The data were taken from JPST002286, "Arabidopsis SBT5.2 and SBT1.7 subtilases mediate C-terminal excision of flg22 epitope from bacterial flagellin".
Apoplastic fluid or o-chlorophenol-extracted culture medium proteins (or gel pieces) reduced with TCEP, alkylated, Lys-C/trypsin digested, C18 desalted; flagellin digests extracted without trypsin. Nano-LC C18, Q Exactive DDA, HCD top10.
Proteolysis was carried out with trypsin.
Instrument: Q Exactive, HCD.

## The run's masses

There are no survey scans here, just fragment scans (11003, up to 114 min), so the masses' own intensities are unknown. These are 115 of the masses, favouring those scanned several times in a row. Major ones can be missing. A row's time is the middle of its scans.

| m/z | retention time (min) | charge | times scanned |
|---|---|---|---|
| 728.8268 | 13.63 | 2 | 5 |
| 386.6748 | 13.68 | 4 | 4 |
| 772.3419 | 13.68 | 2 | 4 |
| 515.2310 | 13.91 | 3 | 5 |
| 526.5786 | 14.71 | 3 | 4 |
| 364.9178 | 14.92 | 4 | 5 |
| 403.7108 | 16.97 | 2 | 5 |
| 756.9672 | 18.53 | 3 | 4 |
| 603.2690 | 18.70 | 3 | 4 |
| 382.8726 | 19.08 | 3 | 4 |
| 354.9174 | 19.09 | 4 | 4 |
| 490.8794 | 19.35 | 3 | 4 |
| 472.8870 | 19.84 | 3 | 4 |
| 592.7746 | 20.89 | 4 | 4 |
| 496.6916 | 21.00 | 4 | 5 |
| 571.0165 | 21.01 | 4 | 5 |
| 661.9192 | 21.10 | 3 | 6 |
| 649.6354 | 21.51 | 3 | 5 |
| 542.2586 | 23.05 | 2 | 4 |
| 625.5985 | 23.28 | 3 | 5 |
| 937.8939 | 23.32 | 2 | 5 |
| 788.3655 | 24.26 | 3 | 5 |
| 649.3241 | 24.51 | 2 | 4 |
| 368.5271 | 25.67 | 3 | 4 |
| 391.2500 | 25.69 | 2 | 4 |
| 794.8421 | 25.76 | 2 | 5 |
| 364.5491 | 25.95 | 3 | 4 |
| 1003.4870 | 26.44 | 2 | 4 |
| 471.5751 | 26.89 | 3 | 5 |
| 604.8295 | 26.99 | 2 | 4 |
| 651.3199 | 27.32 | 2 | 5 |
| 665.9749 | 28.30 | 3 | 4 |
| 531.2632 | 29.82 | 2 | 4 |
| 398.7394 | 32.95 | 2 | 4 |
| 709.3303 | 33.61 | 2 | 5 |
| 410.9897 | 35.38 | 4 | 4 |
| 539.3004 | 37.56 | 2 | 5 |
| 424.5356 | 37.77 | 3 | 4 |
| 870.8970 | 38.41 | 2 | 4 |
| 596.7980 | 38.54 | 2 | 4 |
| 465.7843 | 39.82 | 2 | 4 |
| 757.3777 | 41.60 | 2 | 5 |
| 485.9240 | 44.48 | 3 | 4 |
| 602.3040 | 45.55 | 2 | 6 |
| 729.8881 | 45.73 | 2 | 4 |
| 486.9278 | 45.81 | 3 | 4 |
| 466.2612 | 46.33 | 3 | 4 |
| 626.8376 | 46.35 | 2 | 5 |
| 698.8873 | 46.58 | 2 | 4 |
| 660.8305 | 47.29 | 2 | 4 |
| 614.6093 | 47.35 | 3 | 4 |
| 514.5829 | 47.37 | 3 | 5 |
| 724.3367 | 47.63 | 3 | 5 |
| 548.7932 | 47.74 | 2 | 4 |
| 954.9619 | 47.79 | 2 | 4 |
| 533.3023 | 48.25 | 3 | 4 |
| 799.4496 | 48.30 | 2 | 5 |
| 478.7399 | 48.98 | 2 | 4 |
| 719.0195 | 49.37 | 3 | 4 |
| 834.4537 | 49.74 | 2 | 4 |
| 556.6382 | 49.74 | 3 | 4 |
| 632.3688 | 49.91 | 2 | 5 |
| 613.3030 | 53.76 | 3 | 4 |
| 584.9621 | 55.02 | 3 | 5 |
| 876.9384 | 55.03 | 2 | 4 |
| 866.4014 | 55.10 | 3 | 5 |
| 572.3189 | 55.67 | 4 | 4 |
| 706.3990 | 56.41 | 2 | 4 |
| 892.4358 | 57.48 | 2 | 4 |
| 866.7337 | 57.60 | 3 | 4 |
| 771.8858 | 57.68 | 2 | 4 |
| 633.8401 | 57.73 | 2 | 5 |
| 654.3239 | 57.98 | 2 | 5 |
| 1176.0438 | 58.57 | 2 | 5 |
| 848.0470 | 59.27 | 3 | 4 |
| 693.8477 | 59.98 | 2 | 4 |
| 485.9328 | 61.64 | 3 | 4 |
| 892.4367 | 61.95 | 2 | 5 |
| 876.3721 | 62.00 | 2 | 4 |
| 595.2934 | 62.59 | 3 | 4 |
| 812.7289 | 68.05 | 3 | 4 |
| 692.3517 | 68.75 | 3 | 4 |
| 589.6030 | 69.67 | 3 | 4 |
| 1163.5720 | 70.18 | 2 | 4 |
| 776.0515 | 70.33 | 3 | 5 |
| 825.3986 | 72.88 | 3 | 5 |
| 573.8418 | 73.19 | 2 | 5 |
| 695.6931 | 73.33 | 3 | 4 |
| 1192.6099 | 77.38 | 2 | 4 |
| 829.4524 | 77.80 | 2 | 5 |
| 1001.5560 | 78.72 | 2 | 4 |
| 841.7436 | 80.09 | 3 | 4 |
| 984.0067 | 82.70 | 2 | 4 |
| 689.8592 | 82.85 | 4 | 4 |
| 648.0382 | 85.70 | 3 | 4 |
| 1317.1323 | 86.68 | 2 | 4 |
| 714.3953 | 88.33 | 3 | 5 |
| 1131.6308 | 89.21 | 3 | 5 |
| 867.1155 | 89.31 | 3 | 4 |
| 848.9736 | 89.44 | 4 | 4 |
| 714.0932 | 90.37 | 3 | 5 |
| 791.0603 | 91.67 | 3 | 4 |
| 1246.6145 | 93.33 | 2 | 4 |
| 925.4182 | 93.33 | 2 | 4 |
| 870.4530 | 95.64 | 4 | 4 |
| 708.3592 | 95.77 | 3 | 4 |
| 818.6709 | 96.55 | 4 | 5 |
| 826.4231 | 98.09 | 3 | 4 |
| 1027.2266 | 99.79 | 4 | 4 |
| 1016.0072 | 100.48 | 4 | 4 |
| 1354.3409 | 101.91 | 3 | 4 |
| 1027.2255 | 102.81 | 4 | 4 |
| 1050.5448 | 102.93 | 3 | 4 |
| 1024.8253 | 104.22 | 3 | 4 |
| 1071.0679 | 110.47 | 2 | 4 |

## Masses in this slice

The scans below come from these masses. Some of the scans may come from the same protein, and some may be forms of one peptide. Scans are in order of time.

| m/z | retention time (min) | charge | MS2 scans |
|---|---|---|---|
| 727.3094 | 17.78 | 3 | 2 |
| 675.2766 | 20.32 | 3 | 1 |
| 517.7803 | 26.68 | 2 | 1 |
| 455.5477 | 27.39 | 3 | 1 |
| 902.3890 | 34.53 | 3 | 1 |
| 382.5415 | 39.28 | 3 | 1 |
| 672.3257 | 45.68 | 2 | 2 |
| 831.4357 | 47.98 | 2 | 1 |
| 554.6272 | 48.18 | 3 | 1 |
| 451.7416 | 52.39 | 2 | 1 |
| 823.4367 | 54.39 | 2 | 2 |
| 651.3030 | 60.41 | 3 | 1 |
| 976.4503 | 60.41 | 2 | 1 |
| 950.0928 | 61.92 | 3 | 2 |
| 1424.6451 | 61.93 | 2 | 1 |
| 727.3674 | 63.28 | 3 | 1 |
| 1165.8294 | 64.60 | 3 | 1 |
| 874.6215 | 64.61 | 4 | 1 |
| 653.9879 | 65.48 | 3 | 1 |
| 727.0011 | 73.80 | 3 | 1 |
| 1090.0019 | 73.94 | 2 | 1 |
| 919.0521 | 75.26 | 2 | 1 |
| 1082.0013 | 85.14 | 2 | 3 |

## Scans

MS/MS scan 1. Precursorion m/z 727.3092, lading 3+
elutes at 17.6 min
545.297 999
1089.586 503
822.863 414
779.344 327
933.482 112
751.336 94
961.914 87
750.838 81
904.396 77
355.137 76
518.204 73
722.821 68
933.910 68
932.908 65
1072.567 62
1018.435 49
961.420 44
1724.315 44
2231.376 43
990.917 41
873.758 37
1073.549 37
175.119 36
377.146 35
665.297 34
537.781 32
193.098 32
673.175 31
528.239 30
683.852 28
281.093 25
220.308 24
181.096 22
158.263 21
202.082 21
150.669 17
Interpreted peaks: 175.119 y1 +R, 665.297 y14²⁺, 750.838 y17²⁺ +GGG, 779.344 y18²⁺ +G, 822.863 y19²⁺ +S, 904.396 y20²⁺ +Y, 932.908 y21²⁺ +G, 961.420 y22²⁺ +G, 1018.435 y24²⁺ +GG, 202.082 b3 +SGG, 355.137 b6-H2O, 518.204 b7-H2O, 751.336 y17²⁺+i, 961.914 y22²⁺+i
Call: SGGGGGYSGGGGGGYSGGGGGGYERR (90%)
From: Glycine-rich RNA-binding protein 8 (RBG8, Q03251, Arabidopsis thaliana)

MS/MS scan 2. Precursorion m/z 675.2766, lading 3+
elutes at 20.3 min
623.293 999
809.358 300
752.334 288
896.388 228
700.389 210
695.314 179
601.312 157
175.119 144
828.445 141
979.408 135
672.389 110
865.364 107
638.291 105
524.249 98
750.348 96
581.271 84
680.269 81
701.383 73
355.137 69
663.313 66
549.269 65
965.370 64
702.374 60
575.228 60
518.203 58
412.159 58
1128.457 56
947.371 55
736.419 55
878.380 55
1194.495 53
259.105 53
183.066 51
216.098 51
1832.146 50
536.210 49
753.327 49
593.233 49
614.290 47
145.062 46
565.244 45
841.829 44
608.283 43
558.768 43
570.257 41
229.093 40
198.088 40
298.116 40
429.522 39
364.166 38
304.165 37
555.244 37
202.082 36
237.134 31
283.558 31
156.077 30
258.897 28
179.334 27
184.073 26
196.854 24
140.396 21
Interpreted peaks: 175.119 y1 +R, 304.165 y2 +E, 524.249 y4 +GY, 581.271 y5 +G, 638.291 y6 +G, 695.314 y7 +G, 752.334 y8 +G, 809.358 y9 +G, 896.388 y10 +S, 145.062 b2 +SG, 202.082 b3 +G, 259.105 b4 +G, 536.210 b7 +GGY, 680.269 b9 +SG, 965.370 b14, 878.380 y10-H2O, 184.073 b3-H2O, 298.116 b5-H2O, 355.137 b6-H2O, 518.203 b7-H2O, 947.371 b14-H2O, 229.093 internal-GGGG
Call: SGGGGGYSGGGGGGYSGGGGGGYER (98%)
From: Glycine-rich RNA-binding protein 8 (RBG8, Q03251, Arabidopsis thaliana)

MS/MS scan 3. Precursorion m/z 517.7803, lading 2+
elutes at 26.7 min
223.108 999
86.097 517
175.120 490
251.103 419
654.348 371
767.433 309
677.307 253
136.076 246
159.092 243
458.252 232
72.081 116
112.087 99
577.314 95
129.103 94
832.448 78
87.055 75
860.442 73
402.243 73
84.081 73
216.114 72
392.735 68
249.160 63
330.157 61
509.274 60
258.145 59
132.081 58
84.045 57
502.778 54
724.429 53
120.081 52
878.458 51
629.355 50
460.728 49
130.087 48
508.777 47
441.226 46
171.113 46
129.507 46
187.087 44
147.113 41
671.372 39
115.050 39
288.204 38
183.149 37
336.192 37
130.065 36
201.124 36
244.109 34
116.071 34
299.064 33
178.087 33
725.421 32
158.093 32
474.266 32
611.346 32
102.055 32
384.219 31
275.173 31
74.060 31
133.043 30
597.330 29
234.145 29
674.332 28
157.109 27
Interpreted peaks: 175.120 y1 +R, 458.252 y3 +PW, 671.372 y5 +GR, 336.192 y5²⁺, 392.735 y6²⁺ +L, 474.266 y7²⁺ +Y, 251.103 b2 +SY, 577.314 b5 +LGR, 860.442 b7 +PW, 157.109 y1-H2O, 158.093 y1-NH3, 441.226 y3-NH3, 597.330 y4-NH3, 654.348 y5-NH3, 767.433 y6-NH3, 384.219 y6-NH3²⁺, 223.108 a2, 832.448 a7, 508.777 prec-H2O²⁺, 509.274 prec-NH3²⁺, 171.113 internal-LG, 86.097 L/I immonium, 112.087 R-NH3 immonium, 136.076 Y immonium, 159.092 W immonium
Call: SYLGRPWR (99%)
From: Probable pectinesterase/pectinesterase inhibitor 12 (PME12, O48711, Arabidopsis thaliana) (or a close relative)

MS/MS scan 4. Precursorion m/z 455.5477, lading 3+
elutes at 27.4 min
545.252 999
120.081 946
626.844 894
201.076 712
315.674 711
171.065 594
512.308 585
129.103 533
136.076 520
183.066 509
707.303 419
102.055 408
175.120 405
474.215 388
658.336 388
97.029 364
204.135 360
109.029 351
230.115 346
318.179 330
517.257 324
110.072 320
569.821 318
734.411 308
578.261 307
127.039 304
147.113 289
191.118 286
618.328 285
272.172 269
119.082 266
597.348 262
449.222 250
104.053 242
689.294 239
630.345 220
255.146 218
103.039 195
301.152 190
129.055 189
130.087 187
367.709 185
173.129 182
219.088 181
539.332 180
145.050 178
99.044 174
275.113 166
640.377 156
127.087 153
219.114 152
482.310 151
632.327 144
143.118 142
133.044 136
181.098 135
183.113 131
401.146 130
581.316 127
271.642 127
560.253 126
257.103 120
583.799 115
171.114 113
Interpreted peaks: 147.113 y1 +K, 204.135 y2 +G, 318.179 y3 +N, 449.222 y4 +M, 578.261 y5 +E, 707.303 y6 +E, 474.215 b4, 545.252 b5 +A, 658.336 b6 +I, 129.103 y1-H2O, 130.087 y1-NH3, 301.152 y3-NH3, 560.253 y5-H2O, 689.294 y6-H2O, 517.257 a5, 630.345 a6, 102.055 E immonium, 104.053 M immonium
Call: AMRDAIEEMNGK (99%)
From: Glycine-rich RNA-binding protein 8 (RBG8, Q03251, Arabidopsis thaliana)

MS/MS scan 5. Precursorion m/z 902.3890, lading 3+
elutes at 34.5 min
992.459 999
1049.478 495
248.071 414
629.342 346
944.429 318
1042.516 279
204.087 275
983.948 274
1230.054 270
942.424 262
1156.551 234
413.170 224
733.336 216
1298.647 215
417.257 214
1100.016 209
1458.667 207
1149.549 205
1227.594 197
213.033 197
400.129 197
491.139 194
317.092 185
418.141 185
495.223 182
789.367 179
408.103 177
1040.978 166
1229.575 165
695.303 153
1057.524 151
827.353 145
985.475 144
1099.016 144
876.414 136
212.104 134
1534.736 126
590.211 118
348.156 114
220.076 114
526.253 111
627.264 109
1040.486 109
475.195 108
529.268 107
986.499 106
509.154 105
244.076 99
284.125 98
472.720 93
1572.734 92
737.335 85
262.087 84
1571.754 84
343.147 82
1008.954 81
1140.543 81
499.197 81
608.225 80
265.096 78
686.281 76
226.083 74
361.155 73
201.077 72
Interpreted peaks: 417.257 y3 +RNK, 629.342 y5 +PD, 789.367 y6 +C(+57.02), 1042.516 y9 +GPV, 1156.551 y10 +N, 1227.594 y11 +A, 1298.647 y12 +A, 1458.667 y13 +C(+57.02), 1571.754 y14 +L, 992.459 y18²⁺, 1049.478 y19²⁺ +N, 1099.016 y20²⁺ +V, 1149.549 y21²⁺ +T, 1229.575 y22²⁺ +C(+57.02), 248.071 b2 +SC(+57.02), 408.103 b3 +C(+57.02), 509.154 b4 +T, 608.225 b5 +V, 983.948 y18-NH3²⁺, 1040.486 y19-H2O²⁺, 1040.978 y19-NH3²⁺, 1140.543 y21-H2O²⁺, 491.139 b4-H2O, 590.211 b5-H2O, 220.076 a2, 212.104 internal-NP, 244.076 internal-C(+57.02)T-H2O, 262.087 internal-C(+57.02)T, 284.125 internal-PGE, 343.147 internal-C(+57.02)TV-H2O, 361.155 internal-C(+57.02)TV, 413.170 internal-PGEE, 526.253 internal-PGEEL, 686.281 internal-PGEELC(+57.02)
Call: SC(+57.02)C(+57.02)TVNPGEELC(+57.02)AANGPVC(+57.02)PDRNK (99%)
From: GDSL esterase/lipase At4g30140 (At4g30140, Q9SZW7, Arabidopsis thaliana)

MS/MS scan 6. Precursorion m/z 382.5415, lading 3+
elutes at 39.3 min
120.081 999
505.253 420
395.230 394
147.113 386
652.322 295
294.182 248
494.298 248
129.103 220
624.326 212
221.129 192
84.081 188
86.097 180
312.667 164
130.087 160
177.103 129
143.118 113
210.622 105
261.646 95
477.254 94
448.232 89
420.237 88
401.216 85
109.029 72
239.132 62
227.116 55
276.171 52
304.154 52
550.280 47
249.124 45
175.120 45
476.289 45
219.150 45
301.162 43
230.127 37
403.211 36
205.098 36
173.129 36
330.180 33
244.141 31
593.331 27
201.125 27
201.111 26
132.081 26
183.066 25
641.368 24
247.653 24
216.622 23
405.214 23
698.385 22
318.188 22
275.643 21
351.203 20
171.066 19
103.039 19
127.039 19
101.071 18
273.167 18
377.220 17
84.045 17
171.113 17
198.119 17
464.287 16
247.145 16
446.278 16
Interpreted peaks: 147.113 y1 +K, 294.182 y2 +F, 395.230 y3 +T, 198.119 y3²⁺, 494.298 y4 +V, 247.653 y4²⁺, 641.368 y5 +F, 698.385 y6 +G, 244.141 b2 +SR, 301.162 b3 +G, 448.232 b4 +F, 505.253 b5 +G, 652.322 b6 +F, 129.103 y1-H2O, 130.087 y1-NH3, 276.171 y2-H2O, 377.220 y3-H2O, 476.289 y4-H2O, 227.116 b2-NH3, 273.167 a3, 420.237 a4, 624.326 a6, 173.129 internal-VT-CO, 177.103 internal-GF-CO, 201.125 internal-VT, 205.098 internal-GF, 219.150 internal-FV-CO, 221.129 internal-TF-CO, 247.145 internal-FV, 249.124 internal-TF, 405.214 internal-GFVT, 84.081 K-NH3 immonium, 120.081 F immonium
Call: SRGFGFVTFK (99%)
From: Glycine-rich RNA-binding protein 8 (RBG8, Q03251, Arabidopsis thaliana) (or a close relative)

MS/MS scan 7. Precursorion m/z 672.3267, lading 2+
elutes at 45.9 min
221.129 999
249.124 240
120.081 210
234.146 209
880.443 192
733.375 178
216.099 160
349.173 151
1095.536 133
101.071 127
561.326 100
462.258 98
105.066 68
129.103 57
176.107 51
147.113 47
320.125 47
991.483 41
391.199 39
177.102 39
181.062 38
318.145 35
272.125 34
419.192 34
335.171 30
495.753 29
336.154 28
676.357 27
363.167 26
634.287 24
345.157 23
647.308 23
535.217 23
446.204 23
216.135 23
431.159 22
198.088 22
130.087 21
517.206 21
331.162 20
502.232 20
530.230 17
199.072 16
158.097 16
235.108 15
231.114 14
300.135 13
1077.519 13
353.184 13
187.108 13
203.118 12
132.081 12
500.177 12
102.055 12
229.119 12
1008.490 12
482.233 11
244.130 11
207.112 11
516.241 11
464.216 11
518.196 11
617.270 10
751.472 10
Interpreted peaks: 147.113 y1 +K, 234.146 y2 +S, 349.173 y3 +D, 462.258 y4 +I, 561.326 y5 +V, 676.357 y6 +D, 733.375 y7 +G, 880.443 y8 +F, 1095.536 y10 +SQ, 249.124 b2 +TF, 336.154 b3 +S, 464.216 b4 +Q, 129.103 y1-H2O, 130.087 y1-NH3, 216.135 y2-H2O, 331.162 y3-H2O, 991.483 y9-NH3, 495.753 y9-H2O²⁺, 1077.519 y10-H2O, 231.114 b2-H2O, 318.145 b3-H2O, 446.204 b4-H2O, 221.129 a2, 198.088 internal-SQ-H2O, 207.112 internal-FS-CO, 216.099 internal-SQ, 229.119 internal-ID, 235.108 internal-FS, 272.125 internal-GDV, 320.125 internal-FGD, 345.157 internal-FSQ-H2O, 363.167 internal-FSQ, 419.192 internal-FGDV, 101.071 Q immonium, 120.081 F immonium
Call: TFSQFGDVIDSK (99%)
From: Glycine-rich RNA-binding protein 8 (RBG8, Q03251, Arabidopsis thaliana)

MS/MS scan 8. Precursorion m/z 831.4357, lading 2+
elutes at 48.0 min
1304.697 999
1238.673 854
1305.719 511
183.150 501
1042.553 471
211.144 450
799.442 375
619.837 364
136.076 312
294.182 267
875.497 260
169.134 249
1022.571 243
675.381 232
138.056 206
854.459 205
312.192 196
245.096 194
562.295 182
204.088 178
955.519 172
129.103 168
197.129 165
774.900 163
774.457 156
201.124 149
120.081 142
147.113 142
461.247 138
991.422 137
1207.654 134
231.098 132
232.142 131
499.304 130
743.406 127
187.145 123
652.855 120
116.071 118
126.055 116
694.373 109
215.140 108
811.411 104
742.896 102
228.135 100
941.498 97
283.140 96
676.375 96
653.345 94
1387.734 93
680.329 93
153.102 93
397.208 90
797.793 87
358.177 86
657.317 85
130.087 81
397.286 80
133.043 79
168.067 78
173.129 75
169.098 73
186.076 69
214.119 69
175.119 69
Interpreted peaks: 175.119 y1 +R, 461.247 y4 +AQS, 562.295 y5 +T, 675.381 y6 +I, 774.457 y7 +V, 875.497 y8 +T, 1022.571 y9 +F, 1207.654 y11 +GQ, 1304.697 y12 +P, 652.855 y12²⁺, 774.900 y14²⁺ +PM(+15.99), 211.144 b2 +LP, 358.177 b3 +M(+15.99), 1387.734 y13-CH4SO, 742.896 y14-CH4SO²⁺, 294.182 b3-CH4SO, 183.150 a2, 799.442 prec-CH4SO²⁺, 283.140 internal-PGQ, 120.081 F immonium
Call: LPM(+15.99)PGQFTVITAQSR (99%)
From: Probable pectinesterase/pectinesterase inhibitor 12 (PME12, O48711, Arabidopsis thaliana)

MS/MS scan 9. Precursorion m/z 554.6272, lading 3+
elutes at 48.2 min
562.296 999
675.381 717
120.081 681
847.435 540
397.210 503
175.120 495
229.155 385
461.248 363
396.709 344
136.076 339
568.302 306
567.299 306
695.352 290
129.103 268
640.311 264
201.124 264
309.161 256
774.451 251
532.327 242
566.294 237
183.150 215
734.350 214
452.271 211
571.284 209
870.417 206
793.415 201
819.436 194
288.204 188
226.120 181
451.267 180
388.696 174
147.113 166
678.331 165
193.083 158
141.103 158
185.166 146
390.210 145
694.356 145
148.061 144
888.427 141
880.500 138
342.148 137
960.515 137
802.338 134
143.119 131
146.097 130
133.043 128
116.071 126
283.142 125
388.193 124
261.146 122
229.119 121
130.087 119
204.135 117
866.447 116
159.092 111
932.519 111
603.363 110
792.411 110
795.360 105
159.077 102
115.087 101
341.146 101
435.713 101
Same neutral mass as scan 8, at another charge and at about the same time. Recurring here: scan 8's y1, y4, y5, y6 and y7.
Interpreted peaks: 175.120 y1 +R, 390.210 y3 +QS, 461.248 y4 +A, 562.296 y5 +T, 675.381 y6 +I, 774.451 y7 +V, 640.311 b6, 888.427 b8 +FT, 567.299 y10-NH3²⁺, 870.417 b8-H2O, 183.150 a2, 283.142 internal-PGQ, 342.148 internal-PM(+15.99)P, 120.081 F immonium
Call: LPM(+15.99)PGQFTVITAQSR (98%)
From: Probable pectinesterase/pectinesterase inhibitor 12 (PME12, O48711, Arabidopsis thaliana)

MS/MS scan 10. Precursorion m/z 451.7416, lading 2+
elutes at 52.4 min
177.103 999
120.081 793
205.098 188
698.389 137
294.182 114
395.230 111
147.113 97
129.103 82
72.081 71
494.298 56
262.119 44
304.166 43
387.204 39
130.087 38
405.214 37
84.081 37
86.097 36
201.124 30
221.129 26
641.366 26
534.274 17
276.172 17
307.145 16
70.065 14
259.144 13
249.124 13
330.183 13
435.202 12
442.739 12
Compared with scan 6, the neutral mass is about 243.13 Da lighter. The peaks in common include that scan's y1, y2, y3, y4, y5 and y6. Shifted by that mass: that scan's b4 to 205.098 (b2 here), b5 to 262.119 (b3 here).
Interpreted peaks: 147.113 y1 +K, 294.182 y2 +F, 395.230 y3 +T, 494.298 y4 +V, 641.366 y5 +F, 698.389 y6 +G, 205.098 b2 +GF, 262.119 b3 +G, 129.103 y1-H2O, 130.087 y1-NH3, 276.172 y2-H2O, 177.103 a2, 442.739 prec-H2O²⁺, 201.124 internal-VT, 221.129 internal-TF-CO, 249.124 internal-TF, 304.166 internal-GFV, 405.214 internal-GFVT, 72.081 V immonium, 84.081 K-NH3 immonium, 120.081 F immonium
Call: GFGFVTFK (99%)
From: Glycine-rich RNA-binding protein 8 (RBG8, Q03251, Arabidopsis thaliana) (or a close relative)

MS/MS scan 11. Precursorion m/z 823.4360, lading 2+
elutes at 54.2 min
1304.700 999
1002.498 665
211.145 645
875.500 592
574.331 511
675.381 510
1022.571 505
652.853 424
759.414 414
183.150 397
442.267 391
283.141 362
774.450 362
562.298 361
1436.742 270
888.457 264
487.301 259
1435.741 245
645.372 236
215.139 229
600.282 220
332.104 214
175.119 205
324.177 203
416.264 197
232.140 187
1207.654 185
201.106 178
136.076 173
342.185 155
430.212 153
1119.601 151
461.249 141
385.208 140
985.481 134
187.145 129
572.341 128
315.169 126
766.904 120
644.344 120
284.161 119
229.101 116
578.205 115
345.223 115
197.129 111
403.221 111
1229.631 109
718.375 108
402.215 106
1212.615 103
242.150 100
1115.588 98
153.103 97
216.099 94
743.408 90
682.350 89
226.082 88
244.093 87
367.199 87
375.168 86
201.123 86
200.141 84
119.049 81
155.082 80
Compared with scan 8, this peptide measures about 16.00 Da lighter. Recurring here: scan 8's y5, y6, y7, y8, y9, y11, y12 and y12²⁺. Moved by the same mass, divided by the ion's charge: scan 8's b3 to 342.185, y14²⁺ to 766.904.
Interpreted peaks: 175.119 y1 +R, 461.249 y4 +AQS, 562.298 y5 +T, 675.381 y6 +I, 774.450 y7 +V, 875.500 y8 +T, 1022.571 y9 +F, 1207.654 y11 +GQ, 1304.700 y12 +P, 652.853 y12²⁺, 1435.741 y13 +M, 718.375 y13²⁺, 766.904 y14²⁺ +P, 211.145 b2 +LP, 342.185 b3 +M, 644.344 y12-NH3²⁺, 324.177 b3-H2O, 183.150 a2, 155.082 internal-PG, 187.145 internal-IT-CO, 197.129 internal-IT-H2O, 201.106 internal-PM-CO, 201.123 internal-TV, 215.139 internal-IT, 216.099 internal-QS, 229.101 internal-PM, 283.141 internal-PGQ, 430.212 internal-PGQF, 1436.742 y13+i
Call: LPMPGQFTVITAQSR (90%)
From: Probable pectinesterase/pectinesterase inhibitor 12 (PME12, O48711, Arabidopsis thaliana)

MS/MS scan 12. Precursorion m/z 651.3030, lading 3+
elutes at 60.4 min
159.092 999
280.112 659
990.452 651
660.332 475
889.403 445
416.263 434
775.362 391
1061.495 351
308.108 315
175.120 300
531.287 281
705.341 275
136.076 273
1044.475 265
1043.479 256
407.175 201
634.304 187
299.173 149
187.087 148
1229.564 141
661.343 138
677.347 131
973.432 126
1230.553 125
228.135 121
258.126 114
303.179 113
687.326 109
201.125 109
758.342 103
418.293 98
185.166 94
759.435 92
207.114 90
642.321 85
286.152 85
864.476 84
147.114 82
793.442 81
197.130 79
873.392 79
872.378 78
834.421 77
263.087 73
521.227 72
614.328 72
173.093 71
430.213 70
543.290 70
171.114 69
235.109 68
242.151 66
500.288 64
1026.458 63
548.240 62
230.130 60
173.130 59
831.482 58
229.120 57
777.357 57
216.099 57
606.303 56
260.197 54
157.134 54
Interpreted peaks: 175.120 y1 +R, 303.179 y2 +Q, 416.263 y3 +L, 531.287 y4 +D, 660.332 y5 +E, 775.362 y6 +D, 889.403 y7 +N, 990.452 y8 +T, 1061.495 y9 +A, 308.108 b2 +C(+57.02)F, 407.175 b3 +V, 634.304 b6 +GGL, 705.341 b7 +A, 286.152 y2-NH3, 642.321 y5-H2O, 758.342 y6-NH3, 872.378 y7-NH3, 973.432 y8-NH3, 1043.479 y9-H2O, 1044.475 y9-NH3, 1229.564 y10-H2O, 1230.553 y10-NH3, 687.326 b7-H2O, 280.112 a2, 677.347 a7, 171.114 internal-GL, 173.093 internal-AT, 201.125 internal-DL-CO, 216.099 internal-TN, 228.135 internal-GGL, 229.120 internal-DL, 230.130 internal-AW-CO, 242.151 internal-LQ, 258.126 internal-AW, 299.173 internal-GGLA, 430.213 internal-AWAT, 159.092 W immonium
Call: C(+57.02)FVGGLAWATNDEDLQR (99%)
From: Glycine-rich RNA-binding protein 8 (RBG8, Q03251, Arabidopsis thaliana)

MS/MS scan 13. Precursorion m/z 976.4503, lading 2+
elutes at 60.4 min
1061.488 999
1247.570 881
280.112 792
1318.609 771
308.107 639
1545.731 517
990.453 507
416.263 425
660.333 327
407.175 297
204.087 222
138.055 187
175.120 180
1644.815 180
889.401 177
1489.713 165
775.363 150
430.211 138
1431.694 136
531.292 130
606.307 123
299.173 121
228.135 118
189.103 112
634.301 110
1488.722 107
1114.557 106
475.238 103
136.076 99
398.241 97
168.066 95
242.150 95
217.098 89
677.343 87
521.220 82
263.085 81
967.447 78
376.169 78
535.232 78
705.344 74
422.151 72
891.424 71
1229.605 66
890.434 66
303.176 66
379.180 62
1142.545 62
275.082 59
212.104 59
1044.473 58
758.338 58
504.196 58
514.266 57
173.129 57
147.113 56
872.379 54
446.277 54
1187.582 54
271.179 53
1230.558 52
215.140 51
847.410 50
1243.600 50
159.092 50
The same neutral mass as scan 12, at another charge and at about the same time. Recurring here: that scan's y2, y3, y4, y5, y6, y7, y8 and y9.
Interpreted peaks: 175.120 y1 +R, 303.176 y2 +Q, 416.263 y3 +L, 531.292 y4 +D, 660.333 y5 +E, 775.363 y6 +D, 889.401 y7 +N, 990.453 y8 +T, 1061.488 y9 +A, 1247.570 y10 +W, 1318.609 y11 +A, 1431.694 y12 +L, 1488.722 y13 +G, 1545.731 y14 +G, 1644.815 y15 +V, 308.107 b2 +C(+57.02)F, 407.175 b3 +V, 521.220 b5 +GG, 634.301 b6 +L, 705.344 b7 +A, 891.424 b8 +W, 514.266 y4-NH3, 758.338 y6-NH3, 872.379 y7-NH3, 1044.473 y9-NH3, 1230.558 y10-NH3, 280.112 a2, 379.180 a3, 606.307 a6, 677.343 a7, 967.447 prec-H2O²⁺, 228.135 internal-GGL, 242.150 internal-LQ, 299.173 internal-GGLA, 430.211 internal-AWAT, 159.092 W immonium
Call: C(+57.02)FVGGLAWATNDEDLQR (99%)
From: Glycine-rich RNA-binding protein 8 (RBG8, Q03251, Arabidopsis thaliana)

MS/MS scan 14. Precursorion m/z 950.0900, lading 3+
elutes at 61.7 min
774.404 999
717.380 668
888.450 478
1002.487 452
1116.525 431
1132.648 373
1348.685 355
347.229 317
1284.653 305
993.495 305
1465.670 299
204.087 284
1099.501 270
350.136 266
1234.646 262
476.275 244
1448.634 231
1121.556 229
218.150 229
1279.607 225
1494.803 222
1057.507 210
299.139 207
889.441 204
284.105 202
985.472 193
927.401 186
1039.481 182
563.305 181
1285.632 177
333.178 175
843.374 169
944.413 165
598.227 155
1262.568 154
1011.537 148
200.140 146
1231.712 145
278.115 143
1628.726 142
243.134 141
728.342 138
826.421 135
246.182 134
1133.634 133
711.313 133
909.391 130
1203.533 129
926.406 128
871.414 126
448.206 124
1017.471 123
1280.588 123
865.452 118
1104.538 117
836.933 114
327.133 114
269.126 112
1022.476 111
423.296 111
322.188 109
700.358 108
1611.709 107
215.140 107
Interpreted peaks: 246.182 y2 +VK, 347.229 y3 +T, 476.275 y4 +E, 563.305 y5 +S, 717.380 y7 +PG, 774.404 y8 +G, 888.450 y9 +N, 1002.487 y10 +N, 1116.525 y11 +N, 1279.607 y12 +Y, 1465.670 y14 +GE, 1628.726 y15 +Y, 728.342 b7, 843.374 b8 +D, 944.413 b9 +T, 1057.507 b10 +L, 700.358 y7-NH3, 871.414 y9-NH3, 985.472 y10-NH3, 1099.501 y11-NH3, 1262.568 y12-NH3, 1448.634 y14-NH3, 1611.709 y15-NH3, 284.105 b2-NH3, 598.227 b6-NH3, 711.313 b7-NH3, 926.406 b9-H2O, 927.401 b9-NH3, 1039.481 b10-H2O, 1203.533 b11-NH3, 215.140 internal-TL, 269.126 internal-NGP, 278.115 internal-YN, 299.139 internal-GPGS, 327.133 internal-YY, 350.136 internal-YGE
Call: WNGGEALDTLYYGEYNNNGPGSETVK (90%)
From: Probable pectinesterase/pectinesterase inhibitor 12 (PME12, O48711, Arabidopsis thaliana)

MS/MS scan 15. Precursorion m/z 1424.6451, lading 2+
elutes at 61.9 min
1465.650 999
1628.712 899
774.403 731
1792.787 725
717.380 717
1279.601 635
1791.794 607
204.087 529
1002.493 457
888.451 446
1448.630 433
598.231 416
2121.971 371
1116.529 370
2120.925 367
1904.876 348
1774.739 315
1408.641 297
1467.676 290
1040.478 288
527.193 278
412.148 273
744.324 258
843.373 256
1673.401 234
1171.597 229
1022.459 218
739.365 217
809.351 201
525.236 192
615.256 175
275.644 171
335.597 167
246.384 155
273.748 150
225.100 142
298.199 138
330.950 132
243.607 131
Same neutral mass as scan 14, at another charge and at about the same time. Recurring here: that scan's y7, y8, y9, y10, y11, y12, y14 and y15.
Interpreted peaks: 717.380 y7, 774.403 y8 +G, 888.451 y9 +N, 1002.493 y10 +N, 1116.529 y11 +N, 1279.601 y12 +Y, 1408.641 y13 +E, 1465.650 y14 +G, 1628.712 y15 +Y, 1791.794 y16 +Y, 1904.876 y17 +L, 2120.925 y19 +DT, 615.256 b6, 843.373 b8 +LD, 1448.630 y14-NH3, 1774.739 y16-NH3, 527.193 b5-NH3, 598.231 b6-NH3, 1040.478 b10-NH3, 1792.787 y16+i
Call: WNGGEALDTLYYGEYNNNGPGSETVK (99%)
From: Probable pectinesterase/pectinesterase inhibitor 12 (PME12, O48711, Arabidopsis thaliana)

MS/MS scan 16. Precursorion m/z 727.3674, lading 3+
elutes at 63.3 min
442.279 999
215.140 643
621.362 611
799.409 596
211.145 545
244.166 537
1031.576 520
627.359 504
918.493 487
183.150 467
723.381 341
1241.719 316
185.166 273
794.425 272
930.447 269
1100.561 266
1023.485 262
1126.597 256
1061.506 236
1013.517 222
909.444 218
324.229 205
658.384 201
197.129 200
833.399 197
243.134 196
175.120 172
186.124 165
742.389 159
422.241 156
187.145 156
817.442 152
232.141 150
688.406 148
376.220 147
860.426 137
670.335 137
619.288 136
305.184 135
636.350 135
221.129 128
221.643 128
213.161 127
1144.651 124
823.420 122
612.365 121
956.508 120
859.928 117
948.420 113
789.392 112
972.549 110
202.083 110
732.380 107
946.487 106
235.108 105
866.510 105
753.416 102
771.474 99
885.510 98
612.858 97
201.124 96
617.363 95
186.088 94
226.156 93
Interpreted peaks: 244.166 y2 +PK, 658.384 y6, 771.474 y7 +L, 885.510 y8 +N, 972.549 y9 +S, 859.928 y15²⁺, 670.335 b6, 833.399 b7 +Y, 946.487 b8 +L, 1061.506 b9 +D, 226.156 y2-H2O, 860.426 b15-NH3²⁺, 918.493 a8
Call: IGYQHAYLDFSNLDVTVPK (90%)
From: Neutral ceramidase 2 (NCER2, Q304B9, Arabidopsis thaliana)

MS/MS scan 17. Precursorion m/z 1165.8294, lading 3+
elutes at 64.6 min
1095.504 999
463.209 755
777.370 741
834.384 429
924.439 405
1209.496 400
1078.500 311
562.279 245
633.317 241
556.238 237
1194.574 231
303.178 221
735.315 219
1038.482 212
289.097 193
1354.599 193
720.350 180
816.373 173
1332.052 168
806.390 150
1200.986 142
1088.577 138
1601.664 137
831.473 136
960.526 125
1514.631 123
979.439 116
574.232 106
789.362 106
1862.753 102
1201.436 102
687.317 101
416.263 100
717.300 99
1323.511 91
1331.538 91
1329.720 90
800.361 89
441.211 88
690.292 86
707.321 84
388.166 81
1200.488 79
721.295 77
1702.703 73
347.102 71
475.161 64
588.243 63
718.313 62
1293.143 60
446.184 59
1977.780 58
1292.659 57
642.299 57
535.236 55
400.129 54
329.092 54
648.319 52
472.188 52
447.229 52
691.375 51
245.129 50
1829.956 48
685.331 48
Interpreted peaks: 303.178 y3 +AGR, 463.209 y4 +C(+57.02), 562.279 y5 +V, 633.317 y6 +A, 720.350 y7 +S, 777.370 y8 +G, 924.439 y9 +F, 1038.482 y10 +N, 1095.504 y11 +G, 1194.574 y12 +V, 1354.599 y13 +C(+57.02), 1514.631 y14 +C(+57.02), 1601.664 y15 +S, 1702.703 y16 +T, 1862.753 y17 +C(+57.02), 1977.780 y18 +D, 1209.496 y23²⁺, 1331.538 y25²⁺ +PF, 447.229 b4, 735.315 b7 +C(+57.02)GA, 834.384 b8 +V, 1078.500 b10 +PF, 446.184 y4-NH3, 1200.488 y23-H2O²⁺, 1200.986 y23-NH3²⁺, 717.300 b7-H2O, 816.373 b8-H2O, 707.321 a7, 806.390 a8, 245.129 internal-PF, 289.097 internal-C(+57.02)GA, 329.092 internal-GEC(+57.02)-H2O, 347.102 internal-GEC(+57.02), 388.166 internal-C(+57.02)GAV, 441.211 internal-PGTNA, 556.238 internal-PGTNAD
Call: FLGEC(+57.02)GAVPFPGTNADC(+57.02)TSC(+57.02)C(+57.02)VGNFGSAVC(+57.02)AGR (99%)
From: Defensin-like protein 208 (At1g34047, Q2V2Q8, Arabidopsis thaliana)

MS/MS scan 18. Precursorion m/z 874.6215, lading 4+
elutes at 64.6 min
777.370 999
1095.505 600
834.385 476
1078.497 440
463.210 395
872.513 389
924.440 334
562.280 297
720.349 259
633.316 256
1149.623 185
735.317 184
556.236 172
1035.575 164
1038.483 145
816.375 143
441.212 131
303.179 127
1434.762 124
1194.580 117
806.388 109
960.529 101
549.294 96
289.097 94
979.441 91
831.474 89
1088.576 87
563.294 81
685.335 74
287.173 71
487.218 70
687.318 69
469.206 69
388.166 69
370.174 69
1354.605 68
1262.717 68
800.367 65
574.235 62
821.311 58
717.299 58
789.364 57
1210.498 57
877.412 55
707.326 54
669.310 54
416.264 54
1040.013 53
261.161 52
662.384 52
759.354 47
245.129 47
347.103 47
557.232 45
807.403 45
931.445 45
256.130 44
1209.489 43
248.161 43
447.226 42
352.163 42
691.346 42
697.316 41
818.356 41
The same neutral mass as scan 17, in a different charge state and at about the same time. Shared peaks include that scan's y7, y8, y9, y10, y11, y12, y13 and y23²⁺.
Interpreted peaks: 303.179 y3 +AGR, 463.210 y4 +C(+57.02), 562.280 y5 +V, 633.316 y6 +A, 720.349 y7 +S, 777.370 y8 +G, 924.440 y9 +F, 1038.483 y10 +N, 1095.505 y11 +G, 1194.580 y12 +V, 1354.605 y13 +C(+57.02), 1209.489 y23²⁺, 261.161 b2 +FL, 447.226 b4 +GE, 735.317 b7 +C(+57.02)GA, 834.385 b8 +V, 931.445 b9 +P, 1078.497 b10 +F, 352.163 y7-NH3²⁺, 759.354 y8-H2O, 717.299 b7-H2O, 816.375 b8-H2O, 707.326 a7, 806.388 a8, 245.129 internal-PF, 256.130 internal-PGT, 289.097 internal-C(+57.02)GA, 347.103 internal-GEC(+57.02), 370.174 internal-PGTN, 388.166 internal-C(+57.02)GAV, 441.212 internal-PGTNA, 556.236 internal-PGTNAD
Call: FLGEC(+57.02)GAVPFPGTNADC(+57.02)TSC(+57.02)C(+57.02)VGNFGSAVC(+57.02)AGR (99%)
From: Defensin-like protein 208 (At1g34047, Q2V2Q8, Arabidopsis thaliana)

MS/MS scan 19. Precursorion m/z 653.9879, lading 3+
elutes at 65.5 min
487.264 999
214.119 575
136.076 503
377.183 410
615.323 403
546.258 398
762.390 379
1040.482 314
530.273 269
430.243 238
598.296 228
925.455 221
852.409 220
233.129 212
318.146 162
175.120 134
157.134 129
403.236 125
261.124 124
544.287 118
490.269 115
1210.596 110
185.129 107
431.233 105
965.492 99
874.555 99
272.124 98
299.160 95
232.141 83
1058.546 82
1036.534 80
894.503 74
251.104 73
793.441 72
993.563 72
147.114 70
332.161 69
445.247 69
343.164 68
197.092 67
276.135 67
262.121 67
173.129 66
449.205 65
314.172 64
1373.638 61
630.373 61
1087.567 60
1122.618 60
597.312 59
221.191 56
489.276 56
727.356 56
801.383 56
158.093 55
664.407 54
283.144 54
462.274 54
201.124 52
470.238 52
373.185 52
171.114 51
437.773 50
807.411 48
Interpreted peaks: 175.120 y1 +R, 232.141 y2 +G, 430.243 y4 +PT, 487.264 y5 +G, 615.323 y6 +Q, 762.390 y7 +F, 925.455 y8 +Y, 1040.482 y9 +D, 1210.596 y11 +GI, 214.119 b2 +VN, 377.183 b3 +Y, 490.269 b4 +L, 807.411 b7 +PYG, 158.093 y1-NH3, 470.238 y5-NH3, 597.312 y6-H2O, 598.296 y6-NH3, 299.160 y6-H2O²⁺, 373.185 y7-NH3²⁺, 197.092 b2-NH3, 462.274 a4, 171.114 internal-GI, 233.129 internal-PY-CO, 261.124 internal-PY, 276.135 internal-FQ, 318.146 internal-PYG, 431.233 internal-LPYG, 449.205 internal-YGID, 546.258 internal-PYGID, 136.076 Y immonium
Call: VNYLPYGIDYFQGPTGR (90%)
From: GDSL esterase/lipase At4g30140 (At4g30140, Q9SZW7, Arabidopsis thaliana)

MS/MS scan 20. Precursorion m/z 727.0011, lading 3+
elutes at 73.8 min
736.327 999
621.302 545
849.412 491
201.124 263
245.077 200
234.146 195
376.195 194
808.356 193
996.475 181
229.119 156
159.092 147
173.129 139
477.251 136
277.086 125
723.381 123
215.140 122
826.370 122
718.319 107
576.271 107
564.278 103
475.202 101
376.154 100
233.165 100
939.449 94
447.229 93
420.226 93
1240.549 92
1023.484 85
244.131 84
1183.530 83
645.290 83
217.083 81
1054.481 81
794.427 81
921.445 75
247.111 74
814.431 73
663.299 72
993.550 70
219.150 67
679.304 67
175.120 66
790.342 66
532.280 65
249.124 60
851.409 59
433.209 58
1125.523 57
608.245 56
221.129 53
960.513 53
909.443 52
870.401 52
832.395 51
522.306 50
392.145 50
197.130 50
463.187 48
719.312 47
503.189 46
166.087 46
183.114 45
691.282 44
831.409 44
Interpreted peaks: 234.146 y2 +SK, 420.226 y3 +W, 477.251 y4 +G, 564.278 y5 +S, 621.302 y6 +G, 736.327 y7 +D, 849.412 y8 +I, 996.475 y9 +F, 1125.523 y10 +E, 1240.549 y11 +D, 201.124 b2 +TV, 447.229 b4 +VM(+15.99), 576.271 b5 +E, 663.299 b6 +S, 826.370 b7 +Y, 939.449 b8 +I, 1054.481 b9 +D, 1183.530 b10 +E, 718.319 y7-H2O, 831.409 y8-H2O, 183.114 b2-H2O, 645.290 b6-H2O, 808.356 b7-H2O, 921.445 b8-H2O, 173.129 a2, 217.083 internal-ES, 229.119 internal-ID, 245.077 internal-DE, 247.111 internal-VM(+15.99), 277.086 internal-M(+15.99)E, 376.154 internal-VM(+15.99)E, 392.145 internal-DEF, 433.209 internal-FIDG, 463.187 internal-VM(+15.99)ES, 159.092 W immonium
Call: TVVM(+15.99)ESYIDEFIDGSGWSK (99%)
From: Probable pectinesterase/pectinesterase inhibitor 12 (PME12, O48711, Arabidopsis thaliana)

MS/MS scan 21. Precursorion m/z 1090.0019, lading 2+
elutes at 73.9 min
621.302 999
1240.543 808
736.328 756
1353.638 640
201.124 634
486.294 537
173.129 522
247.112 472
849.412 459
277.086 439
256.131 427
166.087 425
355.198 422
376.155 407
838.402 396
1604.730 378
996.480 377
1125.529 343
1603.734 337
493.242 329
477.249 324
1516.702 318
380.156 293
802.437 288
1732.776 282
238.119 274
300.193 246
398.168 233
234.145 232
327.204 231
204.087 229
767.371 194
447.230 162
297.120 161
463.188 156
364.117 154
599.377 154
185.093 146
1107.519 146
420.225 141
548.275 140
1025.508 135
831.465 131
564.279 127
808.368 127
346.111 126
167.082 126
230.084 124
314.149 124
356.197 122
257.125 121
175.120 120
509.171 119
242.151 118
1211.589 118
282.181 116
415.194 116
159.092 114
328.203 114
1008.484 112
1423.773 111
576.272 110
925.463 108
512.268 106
Same neutral mass as scan 20, in a different charge state and at about the same time. Shared peaks include that scan's y4, y5, y6, y7, y8, y9, y10 and y11.
Interpreted peaks: 234.145 y2 +SK, 420.225 y3 +W, 477.249 y4 +G, 564.279 y5 +S, 621.302 y6 +G, 736.328 y7 +D, 849.412 y8 +I, 996.480 y9 +F, 1125.529 y10 +E, 1240.543 y11 +D, 1353.638 y12 +I, 1516.702 y13 +Y, 1603.734 y14 +S, 1732.776 y15 +E, 201.124 b2 +TV, 300.193 b3 +V, 447.230 b4 +M(+15.99), 576.272 b5 +E, 1107.519 y10-H2O, 282.181 b3-H2O, 173.129 a2, 548.275 a5, 247.112 internal-VM(+15.99), 277.086 internal-M(+15.99)E, 346.111 internal-M(+15.99)ES-H2O, 364.117 internal-M(+15.99)ES, 376.155 internal-VM(+15.99)E, 463.188 internal-VM(+15.99)ES, 159.092 W immonium, 1604.730 y14+i
Call: TVVM(+15.99)ESYIDEFIDGSGWSK (99%)
From: Probable pectinesterase/pectinesterase inhibitor 12 (PME12, O48711, Arabidopsis thaliana)

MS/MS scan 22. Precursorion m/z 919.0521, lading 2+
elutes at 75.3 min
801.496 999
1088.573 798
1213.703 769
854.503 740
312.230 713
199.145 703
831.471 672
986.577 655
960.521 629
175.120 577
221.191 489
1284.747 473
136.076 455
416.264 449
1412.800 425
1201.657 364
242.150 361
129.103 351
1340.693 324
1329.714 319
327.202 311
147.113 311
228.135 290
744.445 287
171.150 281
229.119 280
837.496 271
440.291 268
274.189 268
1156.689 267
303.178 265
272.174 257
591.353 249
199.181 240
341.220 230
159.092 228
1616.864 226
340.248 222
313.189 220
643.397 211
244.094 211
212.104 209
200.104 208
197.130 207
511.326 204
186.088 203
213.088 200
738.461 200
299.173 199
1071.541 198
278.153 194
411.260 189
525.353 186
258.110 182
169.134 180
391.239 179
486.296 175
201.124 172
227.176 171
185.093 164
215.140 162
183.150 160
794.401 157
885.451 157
Interpreted peaks: 147.113 y1 +K, 278.153 y2 +M, 391.239 y3 +L, 591.353 y5 +SL, 801.496 y7 +PL, 986.577 y9 +GQ, 1156.689 y11 +GI, 1213.703 y12 +G, 1284.747 y13 +A, 1412.800 y15 +GA, 199.145 b2 +VV, 312.230 b3 +I, 738.461 b9, 129.103 y1-H2O, 171.150 a2, 186.088 internal-AGG, 200.104 internal-GAA, 228.135 internal-GGI, 242.150 internal-LGA, 299.173 internal-IGQ, 313.189 internal-LGAA, 411.260 internal-PLSL
Call: VVILGAAGGIGQPLSLLMK (99%)
From: Malate dehydrogenase 2, mitochondrial (At3g15020, Q9LKA3, Arabidopsis thaliana)

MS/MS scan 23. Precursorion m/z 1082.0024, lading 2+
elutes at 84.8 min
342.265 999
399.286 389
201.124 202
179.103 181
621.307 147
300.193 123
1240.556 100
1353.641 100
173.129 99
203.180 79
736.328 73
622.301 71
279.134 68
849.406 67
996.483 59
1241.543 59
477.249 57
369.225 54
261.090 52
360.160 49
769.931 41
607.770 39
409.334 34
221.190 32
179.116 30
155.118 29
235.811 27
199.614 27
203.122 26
Compared with scan 20, the neutral mass is about 15.99 Da lighter. Shared peaks include that scan's b2, y4, y6, y7, y8, y9 and y11.
Interpreted peaks: 477.249 y4, 621.307 y6 +GS, 736.328 y7 +D, 849.406 y8 +I, 996.483 y9 +F, 1240.556 y11 +DE, 1353.641 y12 +I, 201.124 b2 +TV, 300.193 b3 +V, 173.129 a2, 360.160 internal-VME
Call: TVVMESYIDEFIDGSGWSK (99%)
From: Probable pectinesterase/pectinesterase inhibitor 12 (PME12, O48711, Arabidopsis thaliana)

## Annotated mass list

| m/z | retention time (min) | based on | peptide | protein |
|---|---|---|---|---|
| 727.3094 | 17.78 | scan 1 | SGGGGGYSGGGGGGYSGGGGGGYERR | RBG8 |
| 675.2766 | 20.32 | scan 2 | SGGGGGYSGGGGGGYSGGGGGGYER | RBG8 |
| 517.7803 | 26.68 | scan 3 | SYLGRPWR | PME12 (or a close relative) |
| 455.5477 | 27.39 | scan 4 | AMRDAIEEMNGK | RBG8 |
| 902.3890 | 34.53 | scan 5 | SC(+57.02)C(+57.02)TVNPGEELC(+57.02)AANGPVC(+57.02)PDRNK | At4g30140 |
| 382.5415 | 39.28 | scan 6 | SRGFGFVTFK | RBG8 (or a close relative) |
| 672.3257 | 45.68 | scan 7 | TFSQFGDVIDSK | RBG8 |
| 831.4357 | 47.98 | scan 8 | LPM(+15.99)PGQFTVITAQSR | PME12 |
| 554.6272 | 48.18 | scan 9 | LPM(+15.99)PGQFTVITAQSR | PME12 |
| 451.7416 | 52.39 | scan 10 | GFGFVTFK | RBG8 (or a close relative) |
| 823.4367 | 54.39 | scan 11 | LPMPGQFTVITAQSR | PME12 |
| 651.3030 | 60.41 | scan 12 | C(+57.02)FVGGLAWATNDEDLQR | RBG8 |
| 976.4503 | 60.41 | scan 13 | C(+57.02)FVGGLAWATNDEDLQR | RBG8 |
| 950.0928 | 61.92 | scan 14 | WNGGEALDTLYYGEYNNNGPGSETVK | PME12 |
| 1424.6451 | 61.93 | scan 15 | WNGGEALDTLYYGEYNNNGPGSETVK | PME12 |
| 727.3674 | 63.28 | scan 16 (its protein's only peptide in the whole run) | IGYQHAYLDFSNLDVTVPK | NCER2 (rests on one peptide) |
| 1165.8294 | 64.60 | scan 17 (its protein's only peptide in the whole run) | FLGEC(+57.02)GAVPFPGTNADC(+57.02)TSC(+57.02)C(+57.02)VGNFGSAVC(+57.02)AGR | At1g34047 (rests on one peptide) |
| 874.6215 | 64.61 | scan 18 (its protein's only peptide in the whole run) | FLGEC(+57.02)GAVPFPGTNADC(+57.02)TSC(+57.02)C(+57.02)VGNFGSAVC(+57.02)AGR | At1g34047 (rests on one peptide) |
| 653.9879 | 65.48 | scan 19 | VNYLPYGIDYFQGPTGR | At4g30140 |
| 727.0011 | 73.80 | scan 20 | TVVM(+15.99)ESYIDEFIDGSGWSK | PME12 |
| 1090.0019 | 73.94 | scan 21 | TVVM(+15.99)ESYIDEFIDGSGWSK | PME12 |
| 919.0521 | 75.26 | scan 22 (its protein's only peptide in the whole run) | VVILGAAGGIGQPLSLLMK | At3g15020 (rests on one peptide) |
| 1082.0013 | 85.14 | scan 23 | TVVMESYIDEFIDGSGWSK | PME12 |

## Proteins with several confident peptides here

- Scans 1, 2, 4, 6, 7, 10, 12 and 13: 7 peptides of Glycine-rich RNA-binding protein 8 (RBG8, Q03251, Arabidopsis thaliana). These scans cover residues 8-36, 46-55, 59-70 and 103-128 of its 169 residues. 2 of the peptides could also come from a close relative.
- Scans 3, 8, 9, 11, 14, 15, 20, 21 and 23: 4 peptides of Probable pectinesterase/pectinesterase inhibitor 12 (PME12, O48711, Arabidopsis thaliana). These scans cover residues 405-419, 450-457 and 462-506 of its 547 residues. 1 of the peptides could also come from a close relative.
- Scans 5 and 19: 2 peptides of GDSL esterase/lipase At4g30140 (At4g30140, Q9SZW7, Arabidopsis thaliana). These scans cover residues 56-72 and 288-311 of its 348 residues.